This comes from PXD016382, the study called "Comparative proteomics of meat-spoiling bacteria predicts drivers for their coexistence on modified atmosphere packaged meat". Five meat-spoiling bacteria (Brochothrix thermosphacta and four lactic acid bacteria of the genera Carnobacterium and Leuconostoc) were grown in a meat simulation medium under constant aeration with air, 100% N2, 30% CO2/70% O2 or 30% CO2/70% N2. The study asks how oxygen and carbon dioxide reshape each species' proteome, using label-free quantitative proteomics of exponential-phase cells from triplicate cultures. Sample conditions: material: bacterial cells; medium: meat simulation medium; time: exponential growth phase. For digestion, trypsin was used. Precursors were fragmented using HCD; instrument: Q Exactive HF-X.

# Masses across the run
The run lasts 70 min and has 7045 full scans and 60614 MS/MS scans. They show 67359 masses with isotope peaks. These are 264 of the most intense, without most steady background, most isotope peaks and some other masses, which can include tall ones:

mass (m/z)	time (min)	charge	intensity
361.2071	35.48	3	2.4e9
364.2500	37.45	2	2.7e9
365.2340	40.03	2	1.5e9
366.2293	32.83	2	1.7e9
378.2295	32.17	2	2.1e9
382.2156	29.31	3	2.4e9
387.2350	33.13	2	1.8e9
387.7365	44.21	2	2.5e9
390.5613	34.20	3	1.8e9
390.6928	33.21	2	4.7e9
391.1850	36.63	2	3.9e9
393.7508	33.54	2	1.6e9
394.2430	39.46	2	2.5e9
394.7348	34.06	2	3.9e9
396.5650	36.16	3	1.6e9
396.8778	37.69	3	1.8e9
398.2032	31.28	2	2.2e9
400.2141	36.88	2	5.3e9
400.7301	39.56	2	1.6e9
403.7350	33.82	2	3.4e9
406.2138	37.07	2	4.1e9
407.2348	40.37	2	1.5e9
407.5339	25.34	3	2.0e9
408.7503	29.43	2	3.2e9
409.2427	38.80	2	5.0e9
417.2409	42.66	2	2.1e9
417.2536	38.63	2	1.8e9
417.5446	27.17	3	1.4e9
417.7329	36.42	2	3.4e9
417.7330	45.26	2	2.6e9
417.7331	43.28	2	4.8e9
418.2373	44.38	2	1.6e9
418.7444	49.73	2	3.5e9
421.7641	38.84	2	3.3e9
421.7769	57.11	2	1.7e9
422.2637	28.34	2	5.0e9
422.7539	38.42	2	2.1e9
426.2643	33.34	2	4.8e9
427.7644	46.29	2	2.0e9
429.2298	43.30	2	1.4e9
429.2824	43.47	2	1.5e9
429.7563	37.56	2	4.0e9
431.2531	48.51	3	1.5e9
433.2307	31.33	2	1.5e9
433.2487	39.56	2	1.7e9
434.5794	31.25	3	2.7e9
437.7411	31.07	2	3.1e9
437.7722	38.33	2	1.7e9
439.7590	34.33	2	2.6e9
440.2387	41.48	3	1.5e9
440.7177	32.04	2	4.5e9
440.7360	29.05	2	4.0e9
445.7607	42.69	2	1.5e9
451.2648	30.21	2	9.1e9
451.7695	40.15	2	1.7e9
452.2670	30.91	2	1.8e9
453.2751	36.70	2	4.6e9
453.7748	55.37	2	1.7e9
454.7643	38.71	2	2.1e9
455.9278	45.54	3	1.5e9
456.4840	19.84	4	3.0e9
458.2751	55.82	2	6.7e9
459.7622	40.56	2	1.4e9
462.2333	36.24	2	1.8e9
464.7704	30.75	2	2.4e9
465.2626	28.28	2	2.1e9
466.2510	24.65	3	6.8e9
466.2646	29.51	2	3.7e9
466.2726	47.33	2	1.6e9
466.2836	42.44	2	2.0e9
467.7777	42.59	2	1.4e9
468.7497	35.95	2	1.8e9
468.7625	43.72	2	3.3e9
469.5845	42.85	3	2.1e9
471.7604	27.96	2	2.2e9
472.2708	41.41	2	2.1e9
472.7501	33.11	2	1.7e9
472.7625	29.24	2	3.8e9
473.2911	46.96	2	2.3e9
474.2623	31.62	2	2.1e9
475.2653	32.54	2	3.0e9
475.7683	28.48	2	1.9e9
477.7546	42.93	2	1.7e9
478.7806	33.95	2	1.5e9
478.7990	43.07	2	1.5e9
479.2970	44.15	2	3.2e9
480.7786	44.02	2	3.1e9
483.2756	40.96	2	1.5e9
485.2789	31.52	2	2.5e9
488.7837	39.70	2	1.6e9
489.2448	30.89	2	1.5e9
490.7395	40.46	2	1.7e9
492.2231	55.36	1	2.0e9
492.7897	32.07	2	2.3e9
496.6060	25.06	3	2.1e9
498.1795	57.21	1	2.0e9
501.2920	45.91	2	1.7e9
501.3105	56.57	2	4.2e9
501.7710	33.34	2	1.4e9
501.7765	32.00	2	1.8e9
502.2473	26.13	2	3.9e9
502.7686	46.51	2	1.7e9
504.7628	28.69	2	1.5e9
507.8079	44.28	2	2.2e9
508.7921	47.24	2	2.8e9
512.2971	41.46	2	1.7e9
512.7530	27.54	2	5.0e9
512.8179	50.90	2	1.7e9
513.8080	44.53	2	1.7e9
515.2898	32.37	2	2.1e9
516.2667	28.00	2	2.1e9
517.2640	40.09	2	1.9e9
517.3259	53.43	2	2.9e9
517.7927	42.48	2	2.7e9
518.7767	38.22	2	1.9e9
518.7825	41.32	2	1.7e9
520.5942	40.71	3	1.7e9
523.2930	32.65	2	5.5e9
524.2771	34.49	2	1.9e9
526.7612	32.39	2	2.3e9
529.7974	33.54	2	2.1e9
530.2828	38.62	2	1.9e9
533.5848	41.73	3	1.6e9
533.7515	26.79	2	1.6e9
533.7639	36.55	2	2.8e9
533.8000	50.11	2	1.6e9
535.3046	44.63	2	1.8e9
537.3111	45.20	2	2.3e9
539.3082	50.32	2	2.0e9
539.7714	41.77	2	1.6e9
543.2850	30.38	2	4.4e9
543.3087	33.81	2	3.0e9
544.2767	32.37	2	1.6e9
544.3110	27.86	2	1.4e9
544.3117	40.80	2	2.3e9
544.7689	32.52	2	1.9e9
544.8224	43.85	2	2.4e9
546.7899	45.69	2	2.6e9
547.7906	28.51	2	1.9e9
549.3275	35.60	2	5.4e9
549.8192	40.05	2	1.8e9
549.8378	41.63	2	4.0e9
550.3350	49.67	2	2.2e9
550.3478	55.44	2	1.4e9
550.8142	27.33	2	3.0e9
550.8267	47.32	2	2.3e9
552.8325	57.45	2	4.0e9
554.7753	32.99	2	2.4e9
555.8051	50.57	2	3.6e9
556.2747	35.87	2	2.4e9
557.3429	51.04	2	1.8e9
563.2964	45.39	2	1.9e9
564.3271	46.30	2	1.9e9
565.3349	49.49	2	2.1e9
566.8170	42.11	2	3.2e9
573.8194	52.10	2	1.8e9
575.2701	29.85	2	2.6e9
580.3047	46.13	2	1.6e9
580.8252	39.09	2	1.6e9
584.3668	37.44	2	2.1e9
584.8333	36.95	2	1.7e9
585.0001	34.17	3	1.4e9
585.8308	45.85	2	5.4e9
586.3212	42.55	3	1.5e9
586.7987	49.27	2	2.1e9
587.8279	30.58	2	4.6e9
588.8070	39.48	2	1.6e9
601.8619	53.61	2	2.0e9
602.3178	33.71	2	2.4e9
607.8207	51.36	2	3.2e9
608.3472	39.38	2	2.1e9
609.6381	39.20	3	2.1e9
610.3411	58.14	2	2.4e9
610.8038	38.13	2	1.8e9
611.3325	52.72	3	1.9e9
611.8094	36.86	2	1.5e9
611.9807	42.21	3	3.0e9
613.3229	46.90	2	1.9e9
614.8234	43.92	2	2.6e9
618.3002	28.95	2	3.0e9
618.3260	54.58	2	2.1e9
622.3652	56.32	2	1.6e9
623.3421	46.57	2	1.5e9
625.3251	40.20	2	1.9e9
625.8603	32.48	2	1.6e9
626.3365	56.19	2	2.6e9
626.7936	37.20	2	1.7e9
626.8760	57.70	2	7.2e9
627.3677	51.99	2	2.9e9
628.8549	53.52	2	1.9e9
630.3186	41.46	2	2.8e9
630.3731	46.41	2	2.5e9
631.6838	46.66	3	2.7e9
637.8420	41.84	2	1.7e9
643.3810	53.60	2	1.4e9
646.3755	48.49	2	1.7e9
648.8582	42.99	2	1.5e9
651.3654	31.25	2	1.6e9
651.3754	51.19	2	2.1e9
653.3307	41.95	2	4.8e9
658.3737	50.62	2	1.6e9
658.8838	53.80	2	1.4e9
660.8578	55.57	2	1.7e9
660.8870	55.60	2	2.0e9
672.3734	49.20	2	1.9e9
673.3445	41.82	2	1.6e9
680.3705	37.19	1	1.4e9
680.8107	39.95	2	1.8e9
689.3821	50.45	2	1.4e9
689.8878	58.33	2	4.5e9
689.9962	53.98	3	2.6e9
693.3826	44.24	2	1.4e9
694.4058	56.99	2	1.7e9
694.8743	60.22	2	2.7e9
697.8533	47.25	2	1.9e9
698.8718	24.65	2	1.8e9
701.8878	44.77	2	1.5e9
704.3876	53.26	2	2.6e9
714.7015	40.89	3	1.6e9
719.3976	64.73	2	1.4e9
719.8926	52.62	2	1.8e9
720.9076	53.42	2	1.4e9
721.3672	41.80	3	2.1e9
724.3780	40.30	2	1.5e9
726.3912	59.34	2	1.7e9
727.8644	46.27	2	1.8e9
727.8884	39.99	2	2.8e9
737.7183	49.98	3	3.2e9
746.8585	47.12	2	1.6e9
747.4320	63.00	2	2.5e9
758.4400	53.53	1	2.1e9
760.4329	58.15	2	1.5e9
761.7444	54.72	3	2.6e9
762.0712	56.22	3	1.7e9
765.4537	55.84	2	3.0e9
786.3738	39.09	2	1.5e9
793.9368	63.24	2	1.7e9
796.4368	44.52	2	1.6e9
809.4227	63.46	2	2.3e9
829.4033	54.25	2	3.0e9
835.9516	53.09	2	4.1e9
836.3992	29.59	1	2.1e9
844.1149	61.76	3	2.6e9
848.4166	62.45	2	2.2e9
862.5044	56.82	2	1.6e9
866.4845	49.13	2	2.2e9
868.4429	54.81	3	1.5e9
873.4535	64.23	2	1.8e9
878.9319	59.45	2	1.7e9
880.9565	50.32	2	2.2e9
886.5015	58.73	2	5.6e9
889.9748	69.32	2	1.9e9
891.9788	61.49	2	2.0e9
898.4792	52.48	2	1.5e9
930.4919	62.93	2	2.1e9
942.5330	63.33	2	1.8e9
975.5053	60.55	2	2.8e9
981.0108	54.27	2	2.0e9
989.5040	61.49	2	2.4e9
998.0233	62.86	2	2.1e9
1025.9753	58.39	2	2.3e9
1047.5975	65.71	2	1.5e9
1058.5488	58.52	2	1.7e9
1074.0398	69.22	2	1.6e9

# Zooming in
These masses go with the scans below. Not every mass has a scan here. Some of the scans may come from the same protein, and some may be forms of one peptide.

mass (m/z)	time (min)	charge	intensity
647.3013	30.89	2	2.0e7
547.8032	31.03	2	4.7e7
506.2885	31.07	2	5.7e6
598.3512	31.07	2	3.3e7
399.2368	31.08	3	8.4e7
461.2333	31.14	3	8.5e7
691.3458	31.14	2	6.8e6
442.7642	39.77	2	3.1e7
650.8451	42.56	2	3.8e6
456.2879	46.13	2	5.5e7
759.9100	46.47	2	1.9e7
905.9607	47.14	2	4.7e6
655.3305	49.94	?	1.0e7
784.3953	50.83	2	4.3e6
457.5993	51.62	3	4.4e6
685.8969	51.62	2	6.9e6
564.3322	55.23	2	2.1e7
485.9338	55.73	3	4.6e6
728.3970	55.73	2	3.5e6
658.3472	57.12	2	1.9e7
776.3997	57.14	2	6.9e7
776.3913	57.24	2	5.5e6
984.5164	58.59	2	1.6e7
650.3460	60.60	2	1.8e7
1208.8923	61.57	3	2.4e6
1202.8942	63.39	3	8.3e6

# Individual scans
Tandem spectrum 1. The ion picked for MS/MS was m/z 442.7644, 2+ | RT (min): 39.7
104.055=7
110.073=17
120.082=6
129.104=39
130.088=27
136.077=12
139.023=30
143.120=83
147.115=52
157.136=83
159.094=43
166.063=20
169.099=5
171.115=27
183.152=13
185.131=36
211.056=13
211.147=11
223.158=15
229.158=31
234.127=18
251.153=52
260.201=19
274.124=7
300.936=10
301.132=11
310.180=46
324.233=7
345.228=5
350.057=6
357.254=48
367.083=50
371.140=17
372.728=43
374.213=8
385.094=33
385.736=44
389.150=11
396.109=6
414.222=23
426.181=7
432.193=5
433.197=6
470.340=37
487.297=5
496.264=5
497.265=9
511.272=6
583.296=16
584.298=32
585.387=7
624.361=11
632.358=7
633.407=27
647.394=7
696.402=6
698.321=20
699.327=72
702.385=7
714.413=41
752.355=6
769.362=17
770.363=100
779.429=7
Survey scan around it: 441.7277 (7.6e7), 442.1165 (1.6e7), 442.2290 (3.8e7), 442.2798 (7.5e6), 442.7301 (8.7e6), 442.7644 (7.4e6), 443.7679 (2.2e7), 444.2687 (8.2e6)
Shortlist:
- AVEDIPIK (prob. 99%)
Protein: Regulatory protein, TetR (C122C_1596, A0A9Q3SW05)
Fragment annotation: y1 at 147.115; y2 at 260.201; y3 at 357.254; y4 at 470.340; y6 at 714.413; b2 at 171.115; y1-H2O at 129.104; y1-NH3 at 130.088; y6-H2O at 696.402; a2 at 143.120; int IPI at 324.233

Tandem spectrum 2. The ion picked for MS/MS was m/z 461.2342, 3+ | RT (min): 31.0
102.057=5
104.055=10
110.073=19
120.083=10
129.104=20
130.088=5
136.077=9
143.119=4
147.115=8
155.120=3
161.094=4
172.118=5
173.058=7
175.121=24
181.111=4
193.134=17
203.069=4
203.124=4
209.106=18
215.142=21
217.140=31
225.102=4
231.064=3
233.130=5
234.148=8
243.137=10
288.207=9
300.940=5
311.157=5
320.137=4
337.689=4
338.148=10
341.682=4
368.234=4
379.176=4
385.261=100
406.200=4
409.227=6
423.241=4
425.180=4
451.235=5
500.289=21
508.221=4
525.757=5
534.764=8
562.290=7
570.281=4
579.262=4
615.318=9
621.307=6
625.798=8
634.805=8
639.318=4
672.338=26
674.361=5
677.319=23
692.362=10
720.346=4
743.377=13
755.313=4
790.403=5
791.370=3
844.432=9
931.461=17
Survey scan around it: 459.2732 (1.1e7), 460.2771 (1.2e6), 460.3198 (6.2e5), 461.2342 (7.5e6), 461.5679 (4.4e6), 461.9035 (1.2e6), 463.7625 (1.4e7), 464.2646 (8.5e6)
Shortlist:
- LEAHSTAGDDPLR (prob. 99%)
Protein: 2-oxoisovalerate dehydrogenase subunit alpha (C122C_2002, A0A9Q3SWJ1)
Fragment annotation: y1 at 175.121; y2 at 288.207; y3 at 385.261; y3++ at 193.134; y4 at 500.289; y5 at 615.318; y6 at 672.338; y7 at 743.377; y8 at 844.432; y9 at 931.461; y10++ at 534.764; y11++ at 570.281; y12++ at 634.805; b2 at 243.137; b4 at 451.235; b6 at 639.318; y3-NH3 at 368.234; y10-H2O++ at 525.757; y12-H2O++ at 625.798; b6-H2O at 621.307; b6-H2O++ at 311.157; a2 at 215.142; a4 at 423.241; int GD at 173.058; int AH-CO at 181.111; int DD-CO at 203.069; int AH at 209.106; int HS at 225.102; int DD at 231.064; int EAH-H2O at 320.137; int EAH at 338.148; int EAHS at 425.180; E immonium at 102.057; H immonium at 110.073
Further peaks fit a co-eluting peptide: MIDGVGSDK (2+, m/z 461.23): y1 at 147.115; y4 at 406.200; y6 at 562.290; y7 at 677.319; y8 at 790.403

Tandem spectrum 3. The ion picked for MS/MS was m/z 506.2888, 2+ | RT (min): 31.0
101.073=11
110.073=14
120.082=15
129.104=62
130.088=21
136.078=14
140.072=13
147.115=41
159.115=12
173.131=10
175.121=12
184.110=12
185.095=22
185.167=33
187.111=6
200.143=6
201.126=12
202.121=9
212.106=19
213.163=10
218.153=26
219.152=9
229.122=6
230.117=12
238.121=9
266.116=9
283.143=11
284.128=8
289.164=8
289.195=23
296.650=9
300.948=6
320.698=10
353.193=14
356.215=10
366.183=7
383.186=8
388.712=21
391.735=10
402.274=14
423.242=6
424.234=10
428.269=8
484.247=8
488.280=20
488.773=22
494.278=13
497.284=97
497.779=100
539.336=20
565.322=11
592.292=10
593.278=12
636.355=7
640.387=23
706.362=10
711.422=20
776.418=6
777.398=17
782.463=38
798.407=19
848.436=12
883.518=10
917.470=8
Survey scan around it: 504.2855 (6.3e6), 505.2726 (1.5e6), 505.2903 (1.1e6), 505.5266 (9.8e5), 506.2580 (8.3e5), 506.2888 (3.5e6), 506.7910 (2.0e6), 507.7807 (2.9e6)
Shortlist:
- QTAATHLAAK (prob. 99%)
Protein: 2-oxoisovalerate dehydrogenase subunit alpha (C122C_2002, A0A9Q3SWJ1)
Fragment annotation: y1 at 147.115; y2 at 218.153; y4 at 402.274; y5 at 539.336; y6 at 640.387; y6++ at 320.698; y7 at 711.422; y7++ at 356.215; y8 at 782.463; y8++ at 391.735; y9 at 883.518; b2 at 230.117; y1-H2O at 129.104; y1-NH3 at 130.088; y2-H2O at 200.143; y2-NH3 at 201.126; b2-H2O at 212.106; b3-H2O at 283.143; b3-NH3 at 284.128; b6-H2O at 592.292; b6-NH3 at 593.278; b6-H2O++ at 296.650; b7-NH3 at 706.362; b7-H2O++ at 353.193; b8-H2O at 776.418; b8-NH3 at 777.398; b8-H2O++ at 388.712; b9-NH3 at 848.436; b9-H2O++ at 424.234; a1 at 101.073; a2 at 202.121; p-H2O++ at 497.284; p-NH3++ at 497.779; int ATHL at 423.242; H immonium at 110.073

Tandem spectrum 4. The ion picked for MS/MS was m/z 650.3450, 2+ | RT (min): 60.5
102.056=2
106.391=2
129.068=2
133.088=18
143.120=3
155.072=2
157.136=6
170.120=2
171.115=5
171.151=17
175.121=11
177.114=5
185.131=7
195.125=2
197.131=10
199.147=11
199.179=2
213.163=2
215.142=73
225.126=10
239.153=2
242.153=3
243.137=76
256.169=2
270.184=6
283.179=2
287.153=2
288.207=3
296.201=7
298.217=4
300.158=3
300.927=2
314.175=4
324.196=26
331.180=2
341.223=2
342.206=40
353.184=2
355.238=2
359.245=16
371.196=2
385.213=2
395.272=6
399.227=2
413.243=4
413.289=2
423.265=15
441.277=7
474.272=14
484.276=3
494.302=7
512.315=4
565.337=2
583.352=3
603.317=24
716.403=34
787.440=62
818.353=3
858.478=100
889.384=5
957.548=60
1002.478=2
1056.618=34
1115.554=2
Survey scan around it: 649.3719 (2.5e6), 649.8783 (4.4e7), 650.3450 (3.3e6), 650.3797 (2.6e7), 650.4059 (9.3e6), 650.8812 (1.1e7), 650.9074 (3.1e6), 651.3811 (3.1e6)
Shortlist:
- AILLAYFDDMK (prob. 65%)
Protein: Regulatory protein, TetR (C122C_1596, A0A9Q3SW05), if the peptide is right
Fragment annotation: y6 at 818.353; y7 at 889.384; y8 at 1002.478; y9 at 1115.554; b2 at 185.131; b3 at 298.217; a2 at 157.136
Further peaks fit a co-eluting peptide: EIVVAALEDALR (2+, m/z 649.88): y1 at 175.121; b2 at 243.137; y2 at 288.207; b3 at 342.206; y3 at 359.245; b4 at 441.277; y4 at 474.272; b5 at 512.315; b6 at 583.352; y5 at 603.317; y6 at 716.403; y7 at 787.440; y8 at 858.478; y9 at 957.548; y10 at 1056.618

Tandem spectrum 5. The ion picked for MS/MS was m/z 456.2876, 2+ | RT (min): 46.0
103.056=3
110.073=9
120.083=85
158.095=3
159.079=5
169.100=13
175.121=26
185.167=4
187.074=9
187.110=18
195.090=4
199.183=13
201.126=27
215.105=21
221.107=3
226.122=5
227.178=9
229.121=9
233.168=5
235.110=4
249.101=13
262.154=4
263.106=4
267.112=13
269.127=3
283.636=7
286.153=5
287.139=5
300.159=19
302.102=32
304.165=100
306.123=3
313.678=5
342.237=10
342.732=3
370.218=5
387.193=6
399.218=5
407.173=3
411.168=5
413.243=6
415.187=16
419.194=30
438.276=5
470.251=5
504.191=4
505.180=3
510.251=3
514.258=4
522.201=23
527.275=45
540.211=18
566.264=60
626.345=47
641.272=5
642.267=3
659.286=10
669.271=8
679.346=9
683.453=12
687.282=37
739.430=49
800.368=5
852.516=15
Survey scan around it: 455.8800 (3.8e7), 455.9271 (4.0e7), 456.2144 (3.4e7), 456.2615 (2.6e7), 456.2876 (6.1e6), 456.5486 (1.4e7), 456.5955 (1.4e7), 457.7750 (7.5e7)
Shortlist:
- DIPQIVVK (prob. 60%)
Protein: 2-oxoisovalerate dehydrogenase subunit alpha (C122C_2002, A0A9Q3SWJ1), if the peptide is right
Fragment annotation: y6 at 683.453; b2 at 229.121; a2 at 201.126

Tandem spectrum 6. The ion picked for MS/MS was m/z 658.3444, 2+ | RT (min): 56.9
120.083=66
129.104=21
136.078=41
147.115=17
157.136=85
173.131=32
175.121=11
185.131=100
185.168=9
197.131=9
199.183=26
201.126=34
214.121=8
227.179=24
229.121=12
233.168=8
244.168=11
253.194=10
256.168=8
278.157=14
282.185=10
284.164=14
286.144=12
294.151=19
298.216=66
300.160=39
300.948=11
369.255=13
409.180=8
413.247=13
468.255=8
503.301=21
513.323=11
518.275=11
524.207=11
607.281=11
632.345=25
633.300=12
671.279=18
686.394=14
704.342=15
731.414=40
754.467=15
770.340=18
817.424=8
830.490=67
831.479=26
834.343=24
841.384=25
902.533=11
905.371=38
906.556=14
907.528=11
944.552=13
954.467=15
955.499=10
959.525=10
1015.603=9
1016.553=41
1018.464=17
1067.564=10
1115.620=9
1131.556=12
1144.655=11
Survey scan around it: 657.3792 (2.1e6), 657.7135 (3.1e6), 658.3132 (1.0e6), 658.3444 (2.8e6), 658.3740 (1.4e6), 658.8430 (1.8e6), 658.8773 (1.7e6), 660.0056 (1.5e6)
Shortlist:
- AILLAYFDDM(ox)K (prob. 99%)
Protein: Regulatory protein, TetR (C122C_1596, A0A9Q3SW05)
Fragment annotation: y1 at 147.115; y2 at 294.151; y3 at 409.180; y4 at 524.207; y5 at 671.279; y6 at 834.343; y7 at 905.371; y8 at 1018.464; y9 at 1131.556; b2 at 185.131; b3 at 298.216; y1-H2O at 129.104; y5-CH4SO at 607.281; y6-CH4SO at 770.340; y7-CH4SO at 841.384; y8-CH4SO at 954.467; a2 at 157.136; F immonium at 120.083; Y immonium at 136.078

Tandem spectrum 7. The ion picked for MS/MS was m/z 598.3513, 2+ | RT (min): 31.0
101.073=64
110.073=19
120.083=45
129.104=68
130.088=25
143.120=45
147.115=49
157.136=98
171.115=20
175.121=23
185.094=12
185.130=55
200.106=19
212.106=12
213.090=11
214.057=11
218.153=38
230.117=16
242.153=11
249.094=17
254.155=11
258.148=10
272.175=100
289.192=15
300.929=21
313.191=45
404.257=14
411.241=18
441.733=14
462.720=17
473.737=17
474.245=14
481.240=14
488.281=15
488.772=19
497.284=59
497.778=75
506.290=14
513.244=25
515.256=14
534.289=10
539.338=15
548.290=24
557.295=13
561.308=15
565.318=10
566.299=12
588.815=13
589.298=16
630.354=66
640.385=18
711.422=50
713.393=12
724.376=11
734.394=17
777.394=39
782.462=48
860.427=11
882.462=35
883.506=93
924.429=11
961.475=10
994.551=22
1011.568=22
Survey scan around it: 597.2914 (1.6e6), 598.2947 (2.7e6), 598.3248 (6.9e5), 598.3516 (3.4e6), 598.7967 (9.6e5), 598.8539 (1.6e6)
Against scan 3, the neutral mass is about 184.13 Da heavier. The two peak together, so the shorter may have broken off the longer in the ion source. Recurring here: that scan's y1, y2, y5, y6, y7, y8 and y9.
Shortlist:
- ALQTAATHLAAK (prob. 99%)
Protein: 2-oxoisovalerate dehydrogenase subunit alpha (C122C_2002, A0A9Q3SWJ1)
Fragment annotation: y1 at 147.115; y2 at 218.153; y3 at 289.192; y5 at 539.338; y6 at 640.385; y7 at 711.422; y8 at 782.462; y9 at 883.506; y10 at 1011.568; y10++ at 506.290; b2 at 185.130; b3 at 313.191; y1-H2O at 129.104; y1-NH3 at 130.088; y10-NH3 at 994.551; y10-H2O++ at 497.284; y10-NH3++ at 497.778; b8-NH3 at 777.394; a2 at 157.136; int QT-H2O at 212.106; int QT at 230.117; int LQ at 242.153; Q immonium at 101.073; H immonium at 110.073

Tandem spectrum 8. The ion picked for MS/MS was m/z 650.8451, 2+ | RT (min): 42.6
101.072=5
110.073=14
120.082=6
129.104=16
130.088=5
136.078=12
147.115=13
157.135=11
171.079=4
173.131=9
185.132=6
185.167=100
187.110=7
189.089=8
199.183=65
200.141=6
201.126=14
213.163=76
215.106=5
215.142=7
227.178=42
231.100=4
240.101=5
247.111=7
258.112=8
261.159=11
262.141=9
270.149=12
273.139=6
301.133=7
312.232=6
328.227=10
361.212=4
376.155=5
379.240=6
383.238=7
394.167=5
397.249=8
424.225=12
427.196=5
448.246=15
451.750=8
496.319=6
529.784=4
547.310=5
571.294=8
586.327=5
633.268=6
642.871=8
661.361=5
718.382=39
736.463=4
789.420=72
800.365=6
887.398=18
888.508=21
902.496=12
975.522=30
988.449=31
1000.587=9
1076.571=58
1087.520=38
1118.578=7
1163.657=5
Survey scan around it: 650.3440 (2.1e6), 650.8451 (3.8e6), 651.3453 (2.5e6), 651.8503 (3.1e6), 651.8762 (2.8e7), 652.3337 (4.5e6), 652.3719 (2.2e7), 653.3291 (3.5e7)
Shortlist:
- LVVTSNDFYNK selected as M+1 (prob. 99%)
Protein: Regulatory protein, TetR (C122C_1596, A0A9Q3SW05)
Fragment annotation: y1 at 147.115; y2 at 261.159; y3 at 424.225; y4 at 571.294; y6 at 800.365; y7 at 887.398; y8 at 988.449; y9 at 1087.520; b2 at 213.163; b3 at 312.232; y1-H2O at 129.104; y1-NH3 at 130.088; a2 at 185.167; F immonium at 120.082; Y immonium at 136.078

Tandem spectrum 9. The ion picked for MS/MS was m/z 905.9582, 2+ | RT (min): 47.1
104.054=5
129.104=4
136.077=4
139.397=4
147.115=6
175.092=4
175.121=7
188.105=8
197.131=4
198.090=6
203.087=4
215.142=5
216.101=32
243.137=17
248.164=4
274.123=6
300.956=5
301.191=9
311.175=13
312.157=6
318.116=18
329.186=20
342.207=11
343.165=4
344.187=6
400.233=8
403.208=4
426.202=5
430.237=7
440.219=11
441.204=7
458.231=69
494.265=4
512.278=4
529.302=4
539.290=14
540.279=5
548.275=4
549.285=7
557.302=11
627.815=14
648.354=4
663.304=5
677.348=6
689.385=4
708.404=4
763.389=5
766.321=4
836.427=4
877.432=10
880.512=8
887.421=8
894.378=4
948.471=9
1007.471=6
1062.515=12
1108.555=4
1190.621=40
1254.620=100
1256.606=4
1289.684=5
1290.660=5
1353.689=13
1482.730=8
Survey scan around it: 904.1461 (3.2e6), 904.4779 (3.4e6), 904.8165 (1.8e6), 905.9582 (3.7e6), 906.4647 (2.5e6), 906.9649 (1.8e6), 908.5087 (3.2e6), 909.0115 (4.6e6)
Shortlist:
- NTLEVPSYAM(ox)AEQITK (prob. 99%)
Protein: 2-oxoisovalerate dehydrogenase subunit alpha (C122C_2002, A0A9Q3SWJ1)
Fragment annotation: y1 at 147.115; y2 at 248.164; y6 at 689.385; y7 at 836.427; y11 at 1254.620; y11++ at 627.815; y12 at 1353.689; y12++ at 677.348; y13 at 1482.730; b2 at 216.101; b3 at 329.186; b4 at 458.231; b5 at 557.302; y1-H2O at 129.104; y11-CH4SO at 1190.621; y12-CH4SO at 1289.684; b2-H2O at 198.090; b3-H2O at 311.175; b3-NH3 at 312.157; b4-H2O at 440.219; b4-NH3 at 441.204; b5-H2O at 539.290; b5-NH3 at 540.279; b8-NH3 at 887.421; a2 at 188.105; a3 at 301.191; a4 at 430.237; a5 at 529.302; int VP at 197.131; int TL at 215.142; int LE at 243.137; int LEV at 342.207; int TLE at 344.187; M immonium at 104.054; Y immonium at 136.077

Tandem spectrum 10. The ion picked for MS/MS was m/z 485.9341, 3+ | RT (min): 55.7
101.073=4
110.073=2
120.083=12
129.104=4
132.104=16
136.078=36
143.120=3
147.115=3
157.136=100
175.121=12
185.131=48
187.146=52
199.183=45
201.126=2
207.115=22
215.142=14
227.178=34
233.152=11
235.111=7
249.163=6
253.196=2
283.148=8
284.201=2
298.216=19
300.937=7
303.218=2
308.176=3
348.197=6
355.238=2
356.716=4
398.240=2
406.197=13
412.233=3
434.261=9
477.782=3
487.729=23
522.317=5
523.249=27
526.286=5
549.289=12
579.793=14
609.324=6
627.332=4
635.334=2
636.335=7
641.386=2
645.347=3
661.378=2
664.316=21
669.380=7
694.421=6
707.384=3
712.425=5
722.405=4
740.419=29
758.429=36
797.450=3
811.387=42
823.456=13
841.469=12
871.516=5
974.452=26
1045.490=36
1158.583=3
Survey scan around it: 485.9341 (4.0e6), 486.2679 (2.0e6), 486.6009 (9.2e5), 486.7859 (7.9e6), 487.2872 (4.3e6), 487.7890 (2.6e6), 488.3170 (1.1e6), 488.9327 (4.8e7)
Against scan 6, this peptide measures about 140.11 Da heavier. Shared peaks include scan 6's b2 and b3. Shifted by that mass: that scan's y2 to 434.261 (y3 here), y3 to 549.289 (y4 here), y4 to 664.316 (y5 here), y5 to 811.387 (y6 here), y6 to 974.452 (y7 here).
Shortlist:
- AILLAYFDDMKR (prob. 99%)
Protein: Regulatory protein, TetR (C122C_1596, A0A9Q3SW05)
Fragment annotation: y1 at 175.121; y2 at 303.218; y3 at 434.261; y4 at 549.289; y5 at 664.316; y6 at 811.387; y6++ at 406.197; y7 at 974.452; y7++ at 487.729; y8 at 1045.490; y8++ at 523.249; y9 at 1158.583; y9++ at 579.793; y10++ at 636.335; b2 at 185.131; b3 at 298.216; y10-H2O++ at 627.332; a2 at 157.136; int IL-CO at 199.183; int AY-CO at 207.115; int IL at 227.178; int AY at 235.111; int LAY at 348.197; F immonium at 120.083; Y immonium at 136.078

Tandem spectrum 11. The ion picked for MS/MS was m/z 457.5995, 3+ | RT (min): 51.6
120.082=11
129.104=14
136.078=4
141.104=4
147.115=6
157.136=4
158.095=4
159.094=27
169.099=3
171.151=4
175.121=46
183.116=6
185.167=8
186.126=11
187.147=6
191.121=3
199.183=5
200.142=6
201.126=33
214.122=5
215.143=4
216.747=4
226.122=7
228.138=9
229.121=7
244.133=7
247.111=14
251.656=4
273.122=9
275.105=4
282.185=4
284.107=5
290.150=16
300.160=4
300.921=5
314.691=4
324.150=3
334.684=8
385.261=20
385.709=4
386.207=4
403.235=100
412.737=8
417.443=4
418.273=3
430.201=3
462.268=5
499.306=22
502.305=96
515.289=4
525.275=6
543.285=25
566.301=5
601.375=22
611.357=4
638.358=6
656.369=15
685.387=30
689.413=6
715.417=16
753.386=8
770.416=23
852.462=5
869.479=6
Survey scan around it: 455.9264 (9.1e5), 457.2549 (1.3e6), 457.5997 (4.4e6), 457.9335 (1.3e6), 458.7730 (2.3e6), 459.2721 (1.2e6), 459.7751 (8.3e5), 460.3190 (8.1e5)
Shortlist:
- DKEGLLNVVIDR (prob. 95%)
Protein: Regulatory protein, TetR (C122C_1596, A0A9Q3SW05)
Fragment annotation: y1 at 175.121; y2 at 290.150; y3 at 403.235; y4 at 502.305; y4++ at 251.656; y5 at 601.375; y6 at 715.417; b2 at 244.133; b4 at 430.201; b5 at 543.285; b6 at 656.369; b7 at 770.416; b7++ at 385.709; b8 at 869.479; y1-NH3 at 158.095; y2-NH3 at 273.122; y3-NH3 at 386.207; b2-H2O at 226.122; b5-H2O at 525.275; b6-H2O at 638.358; b7-NH3 at 753.386; b8-NH3 at 852.462; a5 at 515.289; int NV-CO at 186.126; int LN-CO at 200.142; int ID-CO at 201.126; int NV at 214.122; int LN at 228.138; int ID at 229.121; int EGL at 300.160

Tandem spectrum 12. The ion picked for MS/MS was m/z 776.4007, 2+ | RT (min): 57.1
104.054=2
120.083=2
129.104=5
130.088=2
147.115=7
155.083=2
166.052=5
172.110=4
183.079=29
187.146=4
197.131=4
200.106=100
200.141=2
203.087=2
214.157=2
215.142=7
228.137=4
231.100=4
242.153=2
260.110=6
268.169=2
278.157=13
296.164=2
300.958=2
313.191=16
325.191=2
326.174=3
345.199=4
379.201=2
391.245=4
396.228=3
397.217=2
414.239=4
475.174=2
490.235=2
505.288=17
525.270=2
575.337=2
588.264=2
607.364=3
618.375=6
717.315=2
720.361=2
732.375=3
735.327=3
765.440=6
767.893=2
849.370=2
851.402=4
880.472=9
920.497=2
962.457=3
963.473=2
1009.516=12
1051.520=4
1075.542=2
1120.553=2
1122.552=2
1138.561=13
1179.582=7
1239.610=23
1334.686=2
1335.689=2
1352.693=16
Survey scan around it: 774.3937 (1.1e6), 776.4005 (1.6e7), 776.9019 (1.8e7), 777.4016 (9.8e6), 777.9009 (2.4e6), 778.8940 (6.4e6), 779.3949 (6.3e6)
Shortlist:
- AQLTEEDFINIMK (prob. 99%)
Protein: 2-oxoisovalerate dehydrogenase subunit alpha (C122C_2002, A0A9Q3SWJ1)
Fragment annotation: y1 at 147.115; y2 at 278.157; y3 at 391.245; y4 at 505.288; y5 at 618.375; y6 at 765.440; y7 at 880.472; y8 at 1009.516; y9 at 1138.561; y10 at 1239.610; y11 at 1352.693; b2 at 200.106; b3 at 313.191; b4 at 414.239; y1-H2O at 129.104; y1-NH3 at 130.088; y9-H2O at 1120.553; y11-H2O at 1334.686; y12-NH3++ at 732.375; b2-NH3 at 183.079; b3-NH3 at 296.164; b4-H2O at 396.228; b4-NH3 at 397.217; b5-H2O at 525.270; a2 at 172.110; p-NH3++ at 767.893; int LT-CO at 187.146; int LT-H2O at 197.131; int IN-CO at 200.141; int QL-CO at 214.157; int LT at 215.142; int IN at 228.137; int TE at 231.100; int QL at 242.153; int TEED at 475.174; int DFIN at 490.235; M immonium at 104.054; F immonium at 120.083; y11-H2O M+1 at 1335.689
Further peaks fit a co-eluting peptide: MAGIGASIMSEISER (2+, m/z 776.39): b2 at 203.087; b3 at 260.110; y6 at 720.361; y7 at 851.402; y9 at 1051.520; y11 at 1179.582

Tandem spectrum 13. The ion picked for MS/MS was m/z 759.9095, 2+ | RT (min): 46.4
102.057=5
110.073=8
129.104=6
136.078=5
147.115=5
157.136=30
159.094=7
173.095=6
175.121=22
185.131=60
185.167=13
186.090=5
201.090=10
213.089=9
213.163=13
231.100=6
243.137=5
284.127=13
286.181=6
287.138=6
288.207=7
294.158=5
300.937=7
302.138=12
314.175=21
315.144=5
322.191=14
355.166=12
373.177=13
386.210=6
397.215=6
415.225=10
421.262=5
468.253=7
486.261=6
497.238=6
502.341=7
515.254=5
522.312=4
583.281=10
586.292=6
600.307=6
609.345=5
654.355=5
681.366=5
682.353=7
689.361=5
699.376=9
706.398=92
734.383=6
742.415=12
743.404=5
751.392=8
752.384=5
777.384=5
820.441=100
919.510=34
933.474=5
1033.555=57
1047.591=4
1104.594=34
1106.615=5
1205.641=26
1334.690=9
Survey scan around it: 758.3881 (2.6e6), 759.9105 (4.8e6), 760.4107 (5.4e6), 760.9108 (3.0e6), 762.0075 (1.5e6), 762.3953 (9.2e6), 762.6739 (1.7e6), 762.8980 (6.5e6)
Shortlist:
- IAETANVNPSTVFR (prob. 99%)
Protein: Regulatory protein, TetR (C122C_1596, A0A9Q3SW05)
Fragment annotation: y1 at 175.121; y2 at 322.191; y3 at 421.262; y4 at 522.312; y5 at 609.345; y6 at 706.398; y7 at 820.441; y8 at 919.510; y9 at 1033.555; y10 at 1104.594; y11 at 1205.641; y12 at 1334.690; b2 at 185.131; b3 at 314.175; b4 at 415.225; b5 at 486.261; b6 at 600.307; b7 at 699.376; b4-H2O at 397.215; b5-H2O at 468.253; b6-NH3 at 583.281; b7-H2O at 681.366; b7-NH3 at 682.353; a2 at 157.136; a3 at 286.181; p-NH3++ at 751.392; int TA at 173.095; int AN at 186.090; int AE at 201.090; int ET-H2O at 213.089; int ET at 231.100; int AET-H2O at 284.127; int TAN at 287.138; int AET at 302.138; int AETA at 373.177; int TANV at 386.210; E immonium at 102.057

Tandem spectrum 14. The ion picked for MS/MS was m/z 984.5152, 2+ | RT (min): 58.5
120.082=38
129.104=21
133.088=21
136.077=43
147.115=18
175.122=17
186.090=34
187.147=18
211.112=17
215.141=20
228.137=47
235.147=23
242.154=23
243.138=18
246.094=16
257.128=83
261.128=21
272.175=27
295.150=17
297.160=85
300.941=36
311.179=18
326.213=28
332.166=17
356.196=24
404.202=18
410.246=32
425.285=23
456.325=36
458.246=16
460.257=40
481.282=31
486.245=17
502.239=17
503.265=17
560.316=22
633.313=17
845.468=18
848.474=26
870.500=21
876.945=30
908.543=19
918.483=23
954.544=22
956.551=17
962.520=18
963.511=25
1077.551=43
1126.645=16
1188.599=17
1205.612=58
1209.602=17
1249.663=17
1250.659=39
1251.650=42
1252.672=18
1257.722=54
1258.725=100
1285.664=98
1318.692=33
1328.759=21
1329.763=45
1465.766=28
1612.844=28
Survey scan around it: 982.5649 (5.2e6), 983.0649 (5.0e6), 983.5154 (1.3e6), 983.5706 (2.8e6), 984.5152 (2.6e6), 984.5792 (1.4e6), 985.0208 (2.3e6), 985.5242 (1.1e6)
Shortlist:
- ANAVFFIQNN(deam)GFAISTPR (prob. 65%)
- ANAVFFIQN(deam)NGFAISTPR (prob. 35%)
The peaks do not settle the modification site.
Protein: 2-oxoisovalerate dehydrogenase subunit alpha (C122C_2002, A0A9Q3SWJ1)
Fragment annotation (first sequence): y1 at 175.122; y2 at 272.175; y4 at 460.257; y8 at 848.474; y9 at 963.511; y10 at 1077.551; y11 at 1205.612; y12 at 1318.692; y13 at 1465.766; y14 at 1612.844; b2 at 186.090; b3 at 257.128; b4 at 356.196; b5 at 503.265; b5-NH3 at 486.245; b6-NH3 at 633.313; F immonium at 120.082

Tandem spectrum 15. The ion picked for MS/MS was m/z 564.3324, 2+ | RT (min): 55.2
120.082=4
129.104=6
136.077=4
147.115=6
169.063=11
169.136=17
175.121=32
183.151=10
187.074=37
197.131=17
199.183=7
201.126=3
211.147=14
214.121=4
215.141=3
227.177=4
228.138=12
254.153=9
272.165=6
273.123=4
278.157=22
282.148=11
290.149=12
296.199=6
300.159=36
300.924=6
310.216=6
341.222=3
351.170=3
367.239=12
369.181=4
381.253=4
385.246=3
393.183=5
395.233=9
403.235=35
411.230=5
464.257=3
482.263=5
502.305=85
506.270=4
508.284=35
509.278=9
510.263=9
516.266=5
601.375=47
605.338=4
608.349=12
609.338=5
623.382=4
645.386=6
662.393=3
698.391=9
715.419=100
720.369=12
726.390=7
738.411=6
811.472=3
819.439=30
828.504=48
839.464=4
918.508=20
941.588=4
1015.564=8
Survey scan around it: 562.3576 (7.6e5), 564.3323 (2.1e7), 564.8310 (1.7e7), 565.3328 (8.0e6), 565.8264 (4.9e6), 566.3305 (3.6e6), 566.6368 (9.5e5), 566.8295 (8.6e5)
Compared with scan 11, the neutral mass is about 243.13 Da lighter. Shared peaks include scan 11's y1, y2, y3, y4, y5 and y6. Moved by the same mass: scan 11's b4 to 187.074 (b2 here), b5 to 300.159 (b3 here).
Shortlist:
- EGLLNVVIDR (prob. 99%)
Protein: Regulatory protein, TetR (C122C_1596, A0A9Q3SW05)
Fragment annotation: y1 at 175.121; y2 at 290.149; y3 at 403.235; y4 at 502.305; y5 at 601.375; y6 at 715.419; y7 at 828.504; y8 at 941.588; b2 at 187.074; b3 at 300.159; y2-NH3 at 273.123; y6-NH3 at 698.391; y7-NH3 at 811.472; b2-H2O at 169.063; b3-H2O at 282.148; b4-H2O at 395.233; b5-H2O at 509.278; b5-NH3 at 510.263; b6-H2O at 608.349; b6-NH3 at 609.338; a3 at 272.165; int LL-CO at 199.183; int NV at 214.121; int LL at 227.177; int LN at 228.138; int LLN at 341.222
Further peaks fit a co-eluting peptide: LPVVDVIDMK (2+, m/z 564.83): y1 at 147.115; b2 at 211.147; y2 at 278.157; b3 at 310.216; y3 at 393.183; y4 at 506.270; y5 at 605.338; b6 at 623.382; y6 at 720.369; y7 at 819.439; y8 at 918.508; y9 at 1015.564

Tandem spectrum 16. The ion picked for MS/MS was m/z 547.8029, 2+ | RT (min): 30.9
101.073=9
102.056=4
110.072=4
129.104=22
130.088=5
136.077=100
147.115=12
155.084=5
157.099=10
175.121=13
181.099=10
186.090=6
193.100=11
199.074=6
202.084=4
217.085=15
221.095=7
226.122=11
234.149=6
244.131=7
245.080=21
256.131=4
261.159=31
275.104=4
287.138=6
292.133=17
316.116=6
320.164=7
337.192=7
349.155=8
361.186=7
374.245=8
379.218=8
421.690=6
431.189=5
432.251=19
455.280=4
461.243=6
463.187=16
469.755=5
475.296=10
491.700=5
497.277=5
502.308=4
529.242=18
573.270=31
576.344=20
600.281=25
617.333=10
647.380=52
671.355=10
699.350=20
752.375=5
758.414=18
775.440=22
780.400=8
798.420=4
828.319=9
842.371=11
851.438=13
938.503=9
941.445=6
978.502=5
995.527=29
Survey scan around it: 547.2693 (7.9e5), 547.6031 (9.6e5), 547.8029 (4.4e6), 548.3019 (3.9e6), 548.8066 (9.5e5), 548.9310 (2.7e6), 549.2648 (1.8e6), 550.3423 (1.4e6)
Shortlist:
- VGYQATTINK (prob. 99%)
Protein: Regulatory protein, TetR (C122C_1596, A0A9Q3SW05)
Fragment annotation: y1 at 147.115; y2 at 261.159; y3 at 374.245; y4 at 475.296; y5 at 576.344; y6 at 647.380; y7 at 775.440; y8 at 938.503; y8++ at 469.755; y9 at 995.527; b2 at 157.099; b3 at 320.164; y1-NH3 at 130.088; y2-NH3 at 244.131; y7-NH3 at 758.414; y7-H2O++ at 379.218; y8-NH3++ at 461.243; y9-NH3 at 978.502; a2 at 129.104; int GY-CO at 193.100; int GY at 221.095; int YQ at 292.133; int GYQ at 349.155; Q immonium at 101.073; Y immonium at 136.077

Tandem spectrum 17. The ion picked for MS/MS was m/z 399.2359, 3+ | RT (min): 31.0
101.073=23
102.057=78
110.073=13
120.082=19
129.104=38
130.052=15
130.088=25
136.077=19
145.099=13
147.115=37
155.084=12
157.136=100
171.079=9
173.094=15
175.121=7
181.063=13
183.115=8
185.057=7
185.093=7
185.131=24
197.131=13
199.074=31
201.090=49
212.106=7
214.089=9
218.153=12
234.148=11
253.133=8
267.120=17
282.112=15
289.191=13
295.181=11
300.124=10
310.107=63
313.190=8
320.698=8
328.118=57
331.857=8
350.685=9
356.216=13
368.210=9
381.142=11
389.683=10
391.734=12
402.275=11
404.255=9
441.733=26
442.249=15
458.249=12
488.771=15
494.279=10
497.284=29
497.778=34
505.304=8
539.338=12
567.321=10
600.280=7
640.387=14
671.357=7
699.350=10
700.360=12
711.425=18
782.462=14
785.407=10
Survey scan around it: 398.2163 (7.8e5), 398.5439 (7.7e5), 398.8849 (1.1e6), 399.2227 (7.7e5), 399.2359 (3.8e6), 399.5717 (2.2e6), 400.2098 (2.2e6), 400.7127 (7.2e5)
The same neutral mass as scan 7, in a different charge state and at about the same time. The peaks in common include that scan's b3, y1, y2, y3, y5, y6, y7 and y8.
Shortlist:
- ALQTAATHLAAK (prob. 99%)
Protein: 2-oxoisovalerate dehydrogenase subunit alpha (C122C_2002, A0A9Q3SWJ1)
Fragment annotation: y1 at 147.115; y2 at 218.153; y3 at 289.191; y3++ at 145.099; y4 at 402.275; y5 at 539.338; y6 at 640.387; y6++ at 320.698; y7 at 711.425; y7++ at 356.216; y8 at 782.462; y8++ at 391.734; b2 at 185.131; b3 at 313.190; y1-H2O at 129.104; y1-NH3 at 130.088; y10-H2O++ at 497.284; y10-NH3++ at 497.778; b3-H2O at 295.181; a2 at 157.136; Q immonium at 101.073; H immonium at 110.073

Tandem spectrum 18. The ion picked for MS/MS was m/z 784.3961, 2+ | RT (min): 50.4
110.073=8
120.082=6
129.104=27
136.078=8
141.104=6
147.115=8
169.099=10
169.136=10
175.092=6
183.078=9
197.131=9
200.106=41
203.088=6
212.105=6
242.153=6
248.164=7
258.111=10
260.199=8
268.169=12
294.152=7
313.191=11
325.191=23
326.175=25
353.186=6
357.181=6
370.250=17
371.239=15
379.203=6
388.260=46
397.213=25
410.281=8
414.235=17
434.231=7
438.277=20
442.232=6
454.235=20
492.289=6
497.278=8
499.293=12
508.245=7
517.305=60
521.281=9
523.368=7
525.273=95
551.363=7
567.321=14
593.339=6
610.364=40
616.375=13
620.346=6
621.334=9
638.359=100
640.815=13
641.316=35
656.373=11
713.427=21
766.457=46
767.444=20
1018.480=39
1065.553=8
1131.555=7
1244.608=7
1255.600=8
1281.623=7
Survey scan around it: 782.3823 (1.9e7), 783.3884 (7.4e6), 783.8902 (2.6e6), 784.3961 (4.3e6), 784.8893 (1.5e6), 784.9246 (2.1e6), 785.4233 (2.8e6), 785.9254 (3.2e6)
Against scan 12, this peptide measures about 15.99 Da heavier. Recurring here: scan 12's b2, b3 and y1. Moved by the same mass: scan 12's y2 to 294.152, y4 to 521.281, y10 to 1255.600.
Shortlist:
- AQLTEEDFINIM(ox)K (prob. 99%)
Protein: 2-oxoisovalerate dehydrogenase subunit alpha (C122C_2002, A0A9Q3SWJ1)
Fragment annotation: y1 at 147.115; y2 at 294.152; y4 at 521.281; y10 at 1255.600; b2 at 200.106; b3 at 313.191; y1-H2O at 129.104; b2-NH3 at 183.078; b4-NH3 at 397.213; b5-H2O at 525.273; F immonium at 120.082

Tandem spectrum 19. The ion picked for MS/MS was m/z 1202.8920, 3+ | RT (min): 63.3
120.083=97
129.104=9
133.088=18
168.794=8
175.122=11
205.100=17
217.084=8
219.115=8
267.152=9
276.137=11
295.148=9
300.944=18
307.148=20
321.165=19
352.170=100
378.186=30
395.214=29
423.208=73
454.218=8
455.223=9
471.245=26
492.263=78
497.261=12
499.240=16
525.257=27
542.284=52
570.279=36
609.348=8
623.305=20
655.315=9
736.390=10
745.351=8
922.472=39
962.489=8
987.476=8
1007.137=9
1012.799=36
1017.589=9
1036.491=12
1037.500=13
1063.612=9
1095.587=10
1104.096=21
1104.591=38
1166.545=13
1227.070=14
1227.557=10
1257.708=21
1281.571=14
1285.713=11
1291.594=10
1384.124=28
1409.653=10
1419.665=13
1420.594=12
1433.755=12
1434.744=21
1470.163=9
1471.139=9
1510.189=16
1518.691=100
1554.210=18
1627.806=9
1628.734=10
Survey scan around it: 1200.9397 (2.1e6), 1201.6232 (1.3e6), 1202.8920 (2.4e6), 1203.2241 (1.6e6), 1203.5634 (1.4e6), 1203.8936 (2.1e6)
Shortlist:
- FGFFAPTAGQEASQMASSYAFKDEDWLMPGYR selected as M+1 (prob. 90%)
Protein: 2-oxoisovalerate dehydrogenase subunit alpha (C122C_2002, A0A9Q3SWJ1)
Fragment annotation: y1 at 175.122; y3 at 395.214; y4 at 492.263; y5 at 623.305; y6 at 736.390; y7 at 922.472; y8 at 1037.500; y9 at 1166.545; y10 at 1281.571; y21++ at 1227.070; y22++ at 1291.594; y24++ at 1384.124; y26++ at 1470.163; y27++ at 1518.691; y28++ at 1554.210; b2 at 205.100; b3 at 352.170; b4 at 499.240; b5 at 570.279; y3-NH3 at 378.186; y27-NH3++ at 1510.189; a4 at 471.245; a5 at 542.284; int FA at 219.115; int FF-CO at 267.152; int FF at 295.148; int GFFA at 423.208; F immonium at 120.083

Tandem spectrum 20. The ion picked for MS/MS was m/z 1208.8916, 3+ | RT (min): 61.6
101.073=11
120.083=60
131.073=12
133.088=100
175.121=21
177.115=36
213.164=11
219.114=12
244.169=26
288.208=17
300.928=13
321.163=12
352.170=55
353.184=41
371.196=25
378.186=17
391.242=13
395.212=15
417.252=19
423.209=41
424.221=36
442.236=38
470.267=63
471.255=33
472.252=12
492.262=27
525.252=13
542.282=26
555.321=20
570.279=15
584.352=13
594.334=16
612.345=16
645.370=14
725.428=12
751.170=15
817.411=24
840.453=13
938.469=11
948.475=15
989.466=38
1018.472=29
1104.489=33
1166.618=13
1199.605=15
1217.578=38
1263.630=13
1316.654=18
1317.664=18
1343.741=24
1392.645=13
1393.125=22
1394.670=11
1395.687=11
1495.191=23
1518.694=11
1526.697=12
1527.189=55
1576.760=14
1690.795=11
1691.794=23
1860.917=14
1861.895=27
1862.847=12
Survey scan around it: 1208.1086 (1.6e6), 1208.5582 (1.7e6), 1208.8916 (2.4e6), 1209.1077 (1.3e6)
Shortlist:
- FGFFAPTAGQEASQMASSYAFKDEDWLM(ox)PGYR selected as M+3 (prob. 35%)
- FGFFAPTAGQEASQMASSYAFKDEDW(ox)LMPGYR selected as M+3 (prob. 5%)
- FGFFAPTAGQEASQM(ox)ASSYAFKDEDWLMPGYR selected as M+3 (prob. 5%)
The peaks do not settle the modification site.
Protein: 2-oxoisovalerate dehydrogenase subunit alpha (C122C_2002, A0A9Q3SWJ1), if the peptide is right
Fragment annotation (first sequence): y1 at 175.121; y3 at 395.212; y4 at 492.262; y7 at 938.469; y27++ at 1526.697; b3 at 352.170; b5 at 570.279; y2-NH3 at 321.163; y3-NH3 at 378.186; a5 at 542.282; Q immonium at 101.073; F immonium at 120.083; y27++ M+1 at 1527.189

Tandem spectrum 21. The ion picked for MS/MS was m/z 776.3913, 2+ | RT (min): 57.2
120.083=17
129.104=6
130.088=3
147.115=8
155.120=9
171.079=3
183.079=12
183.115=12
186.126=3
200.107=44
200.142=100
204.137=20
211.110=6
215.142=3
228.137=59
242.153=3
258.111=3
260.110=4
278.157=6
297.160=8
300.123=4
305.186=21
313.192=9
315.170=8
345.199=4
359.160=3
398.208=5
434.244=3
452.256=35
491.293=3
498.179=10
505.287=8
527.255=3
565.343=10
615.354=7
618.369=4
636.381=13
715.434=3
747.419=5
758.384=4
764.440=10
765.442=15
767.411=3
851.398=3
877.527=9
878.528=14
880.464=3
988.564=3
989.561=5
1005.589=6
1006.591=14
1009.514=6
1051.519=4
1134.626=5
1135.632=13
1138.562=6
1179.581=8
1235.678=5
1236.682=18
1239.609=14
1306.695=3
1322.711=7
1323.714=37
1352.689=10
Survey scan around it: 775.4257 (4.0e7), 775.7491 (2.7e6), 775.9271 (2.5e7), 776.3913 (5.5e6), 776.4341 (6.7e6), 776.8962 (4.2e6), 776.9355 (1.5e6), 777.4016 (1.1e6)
The same precursor as scan 12 and at about the same time. The peaks in common include scan 12's y4, y5, y6, y7, y8, y9, y10 and y11.
Shortlist:
- AQLTEEDFINIMK (prob. 90%)
Protein: 2-oxoisovalerate dehydrogenase subunit alpha (C122C_2002, A0A9Q3SWJ1)
Fragment annotation: y1 at 147.115; y2 at 278.157; y4 at 505.287; y5 at 618.369; y6 at 765.442; y7 at 880.464; y8 at 1009.514; y9 at 1138.562; y10 at 1239.609; y11 at 1352.689; b2 at 200.107; b3 at 313.192; y1-H2O at 129.104; y1-NH3 at 130.088; b2-NH3 at 183.079; F immonium at 120.083

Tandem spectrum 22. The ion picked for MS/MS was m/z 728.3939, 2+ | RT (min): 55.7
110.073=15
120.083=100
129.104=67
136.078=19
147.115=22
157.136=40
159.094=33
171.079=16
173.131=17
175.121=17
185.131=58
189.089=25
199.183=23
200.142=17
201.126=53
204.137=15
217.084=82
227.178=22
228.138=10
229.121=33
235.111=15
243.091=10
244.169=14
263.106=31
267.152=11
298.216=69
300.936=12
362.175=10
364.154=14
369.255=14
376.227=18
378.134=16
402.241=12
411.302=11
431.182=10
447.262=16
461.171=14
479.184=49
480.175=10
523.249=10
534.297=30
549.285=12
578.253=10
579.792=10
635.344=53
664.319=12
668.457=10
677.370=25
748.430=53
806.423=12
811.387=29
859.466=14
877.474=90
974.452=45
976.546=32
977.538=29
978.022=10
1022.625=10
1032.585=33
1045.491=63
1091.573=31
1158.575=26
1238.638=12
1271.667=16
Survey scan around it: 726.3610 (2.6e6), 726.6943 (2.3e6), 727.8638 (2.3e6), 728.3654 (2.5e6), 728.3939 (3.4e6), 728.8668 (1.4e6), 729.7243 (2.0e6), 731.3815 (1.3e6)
Same neutral mass as scan 10, at another charge and at about the same time. Shared peaks include that scan's y4, y5, y6, y7, y8, y8++, y9 and y9++.
Shortlist:
- AILLAYFDDMKR (prob. 99%)
Protein: Regulatory protein, TetR (C122C_1596, A0A9Q3SW05)
Fragment annotation: y1 at 175.121; y4 at 549.285; y5 at 664.319; y6 at 811.387; y7 at 974.452; y8 at 1045.491; y8++ at 523.249; y9 at 1158.575; y9++ at 579.792; y10 at 1271.667; b2 at 185.131; b3 at 298.216; b4 at 411.302; a2 at 157.136; int FDD at 378.134; F immonium at 120.083; Y immonium at 136.078

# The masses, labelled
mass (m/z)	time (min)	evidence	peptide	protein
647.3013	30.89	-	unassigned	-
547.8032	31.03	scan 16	VGYQATTINK	Regulatory protein, TetR (A0A9Q3SW05)
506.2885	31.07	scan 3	QTAATHLAAK	2-oxoisovalerate dehydrogenase subunit alpha (A0A9Q3SWJ1)
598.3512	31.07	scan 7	ALQTAATHLAAK	2-oxoisovalerate dehydrogenase subunit alpha (A0A9Q3SWJ1)
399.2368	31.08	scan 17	ALQTAATHLAAK	2-oxoisovalerate dehydrogenase subunit alpha (A0A9Q3SWJ1)
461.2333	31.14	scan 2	LEAHSTAGDDPLR	2-oxoisovalerate dehydrogenase subunit alpha (A0A9Q3SWJ1)
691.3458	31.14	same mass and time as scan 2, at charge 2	LEAHSTAGDDPLR	2-oxoisovalerate dehydrogenase subunit alpha (A0A9Q3SWJ1)
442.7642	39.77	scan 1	AVEDIPIK	Regulatory protein, TetR (A0A9Q3SW05)
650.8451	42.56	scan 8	LVVTSNDFYNK selected as M+1	Regulatory protein, TetR (A0A9Q3SW05)
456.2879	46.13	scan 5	DIPQIVVK (uncertain)	2-oxoisovalerate dehydrogenase subunit alpha (A0A9Q3SWJ1), if the peptide is right
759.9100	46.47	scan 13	IAETANVNPSTVFR	Regulatory protein, TetR (A0A9Q3SW05)
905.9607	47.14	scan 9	NTLEVPSYAM(ox)AEQITK	2-oxoisovalerate dehydrogenase subunit alpha (A0A9Q3SWJ1)
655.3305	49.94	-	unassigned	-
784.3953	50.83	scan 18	AQLTEEDFINIM(ox)K	2-oxoisovalerate dehydrogenase subunit alpha (A0A9Q3SWJ1)
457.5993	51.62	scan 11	DKEGLLNVVIDR	Regulatory protein, TetR (A0A9Q3SW05)
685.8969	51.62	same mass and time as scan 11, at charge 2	DKEGLLNVVIDR	Regulatory protein, TetR (A0A9Q3SW05)
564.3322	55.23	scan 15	EGLLNVVIDR	Regulatory protein, TetR (A0A9Q3SW05)
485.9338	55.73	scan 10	AILLAYFDDMKR	Regulatory protein, TetR (A0A9Q3SW05)
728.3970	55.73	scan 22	AILLAYFDDMKR	Regulatory protein, TetR (A0A9Q3SW05)
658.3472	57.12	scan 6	AILLAYFDDM(ox)K	Regulatory protein, TetR (A0A9Q3SW05)
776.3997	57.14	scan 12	AQLTEEDFINIMK	2-oxoisovalerate dehydrogenase subunit alpha (A0A9Q3SWJ1)
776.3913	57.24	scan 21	AQLTEEDFINIMK	2-oxoisovalerate dehydrogenase subunit alpha (A0A9Q3SWJ1)
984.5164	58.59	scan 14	ANAVFFIQNN(deam)GFAISTPR (site uncertain)	2-oxoisovalerate dehydrogenase subunit alpha (A0A9Q3SWJ1)
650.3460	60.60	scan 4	AILLAYFDDMK (uncertain)	Regulatory protein, TetR (A0A9Q3SW05), if the peptide is right
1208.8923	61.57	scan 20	FGFFAPTAGQEASQMASSYAFKDEDWLM(ox)PGYR selected as M+3 (only a guess)	2-oxoisovalerate dehydrogenase subunit alpha (A0A9Q3SWJ1), if the peptide is right
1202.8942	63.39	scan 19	FGFFAPTAGQEASQMASSYAFKDEDWLMPGYR selected as M+1	2-oxoisovalerate dehydrogenase subunit alpha (A0A9Q3SWJ1)

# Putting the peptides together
- Scans 1, 6, 8, 10, 11, 13, 15, 16 and 22: 8 peptides of Regulatory protein, TetR (C122C_1596, A0A9Q3SW05). These scans cover residues 24-47, 51-62, 118-125, 128-139 and 175-185 of its 195 residues. Scan 4 may belong here too.
- Scans 2, 3, 7, 9, 12, 14, 17, 18, 19 and 21: 7 peptides of 2-oxoisovalerate dehydrogenase subunit alpha (C122C_2002, A0A9Q3SWJ1). These scans cover residues 46-58, 79-110, 204-233, 279-291 and 357-372 of its 378 residues. Scans 5 and 20 may belong here too.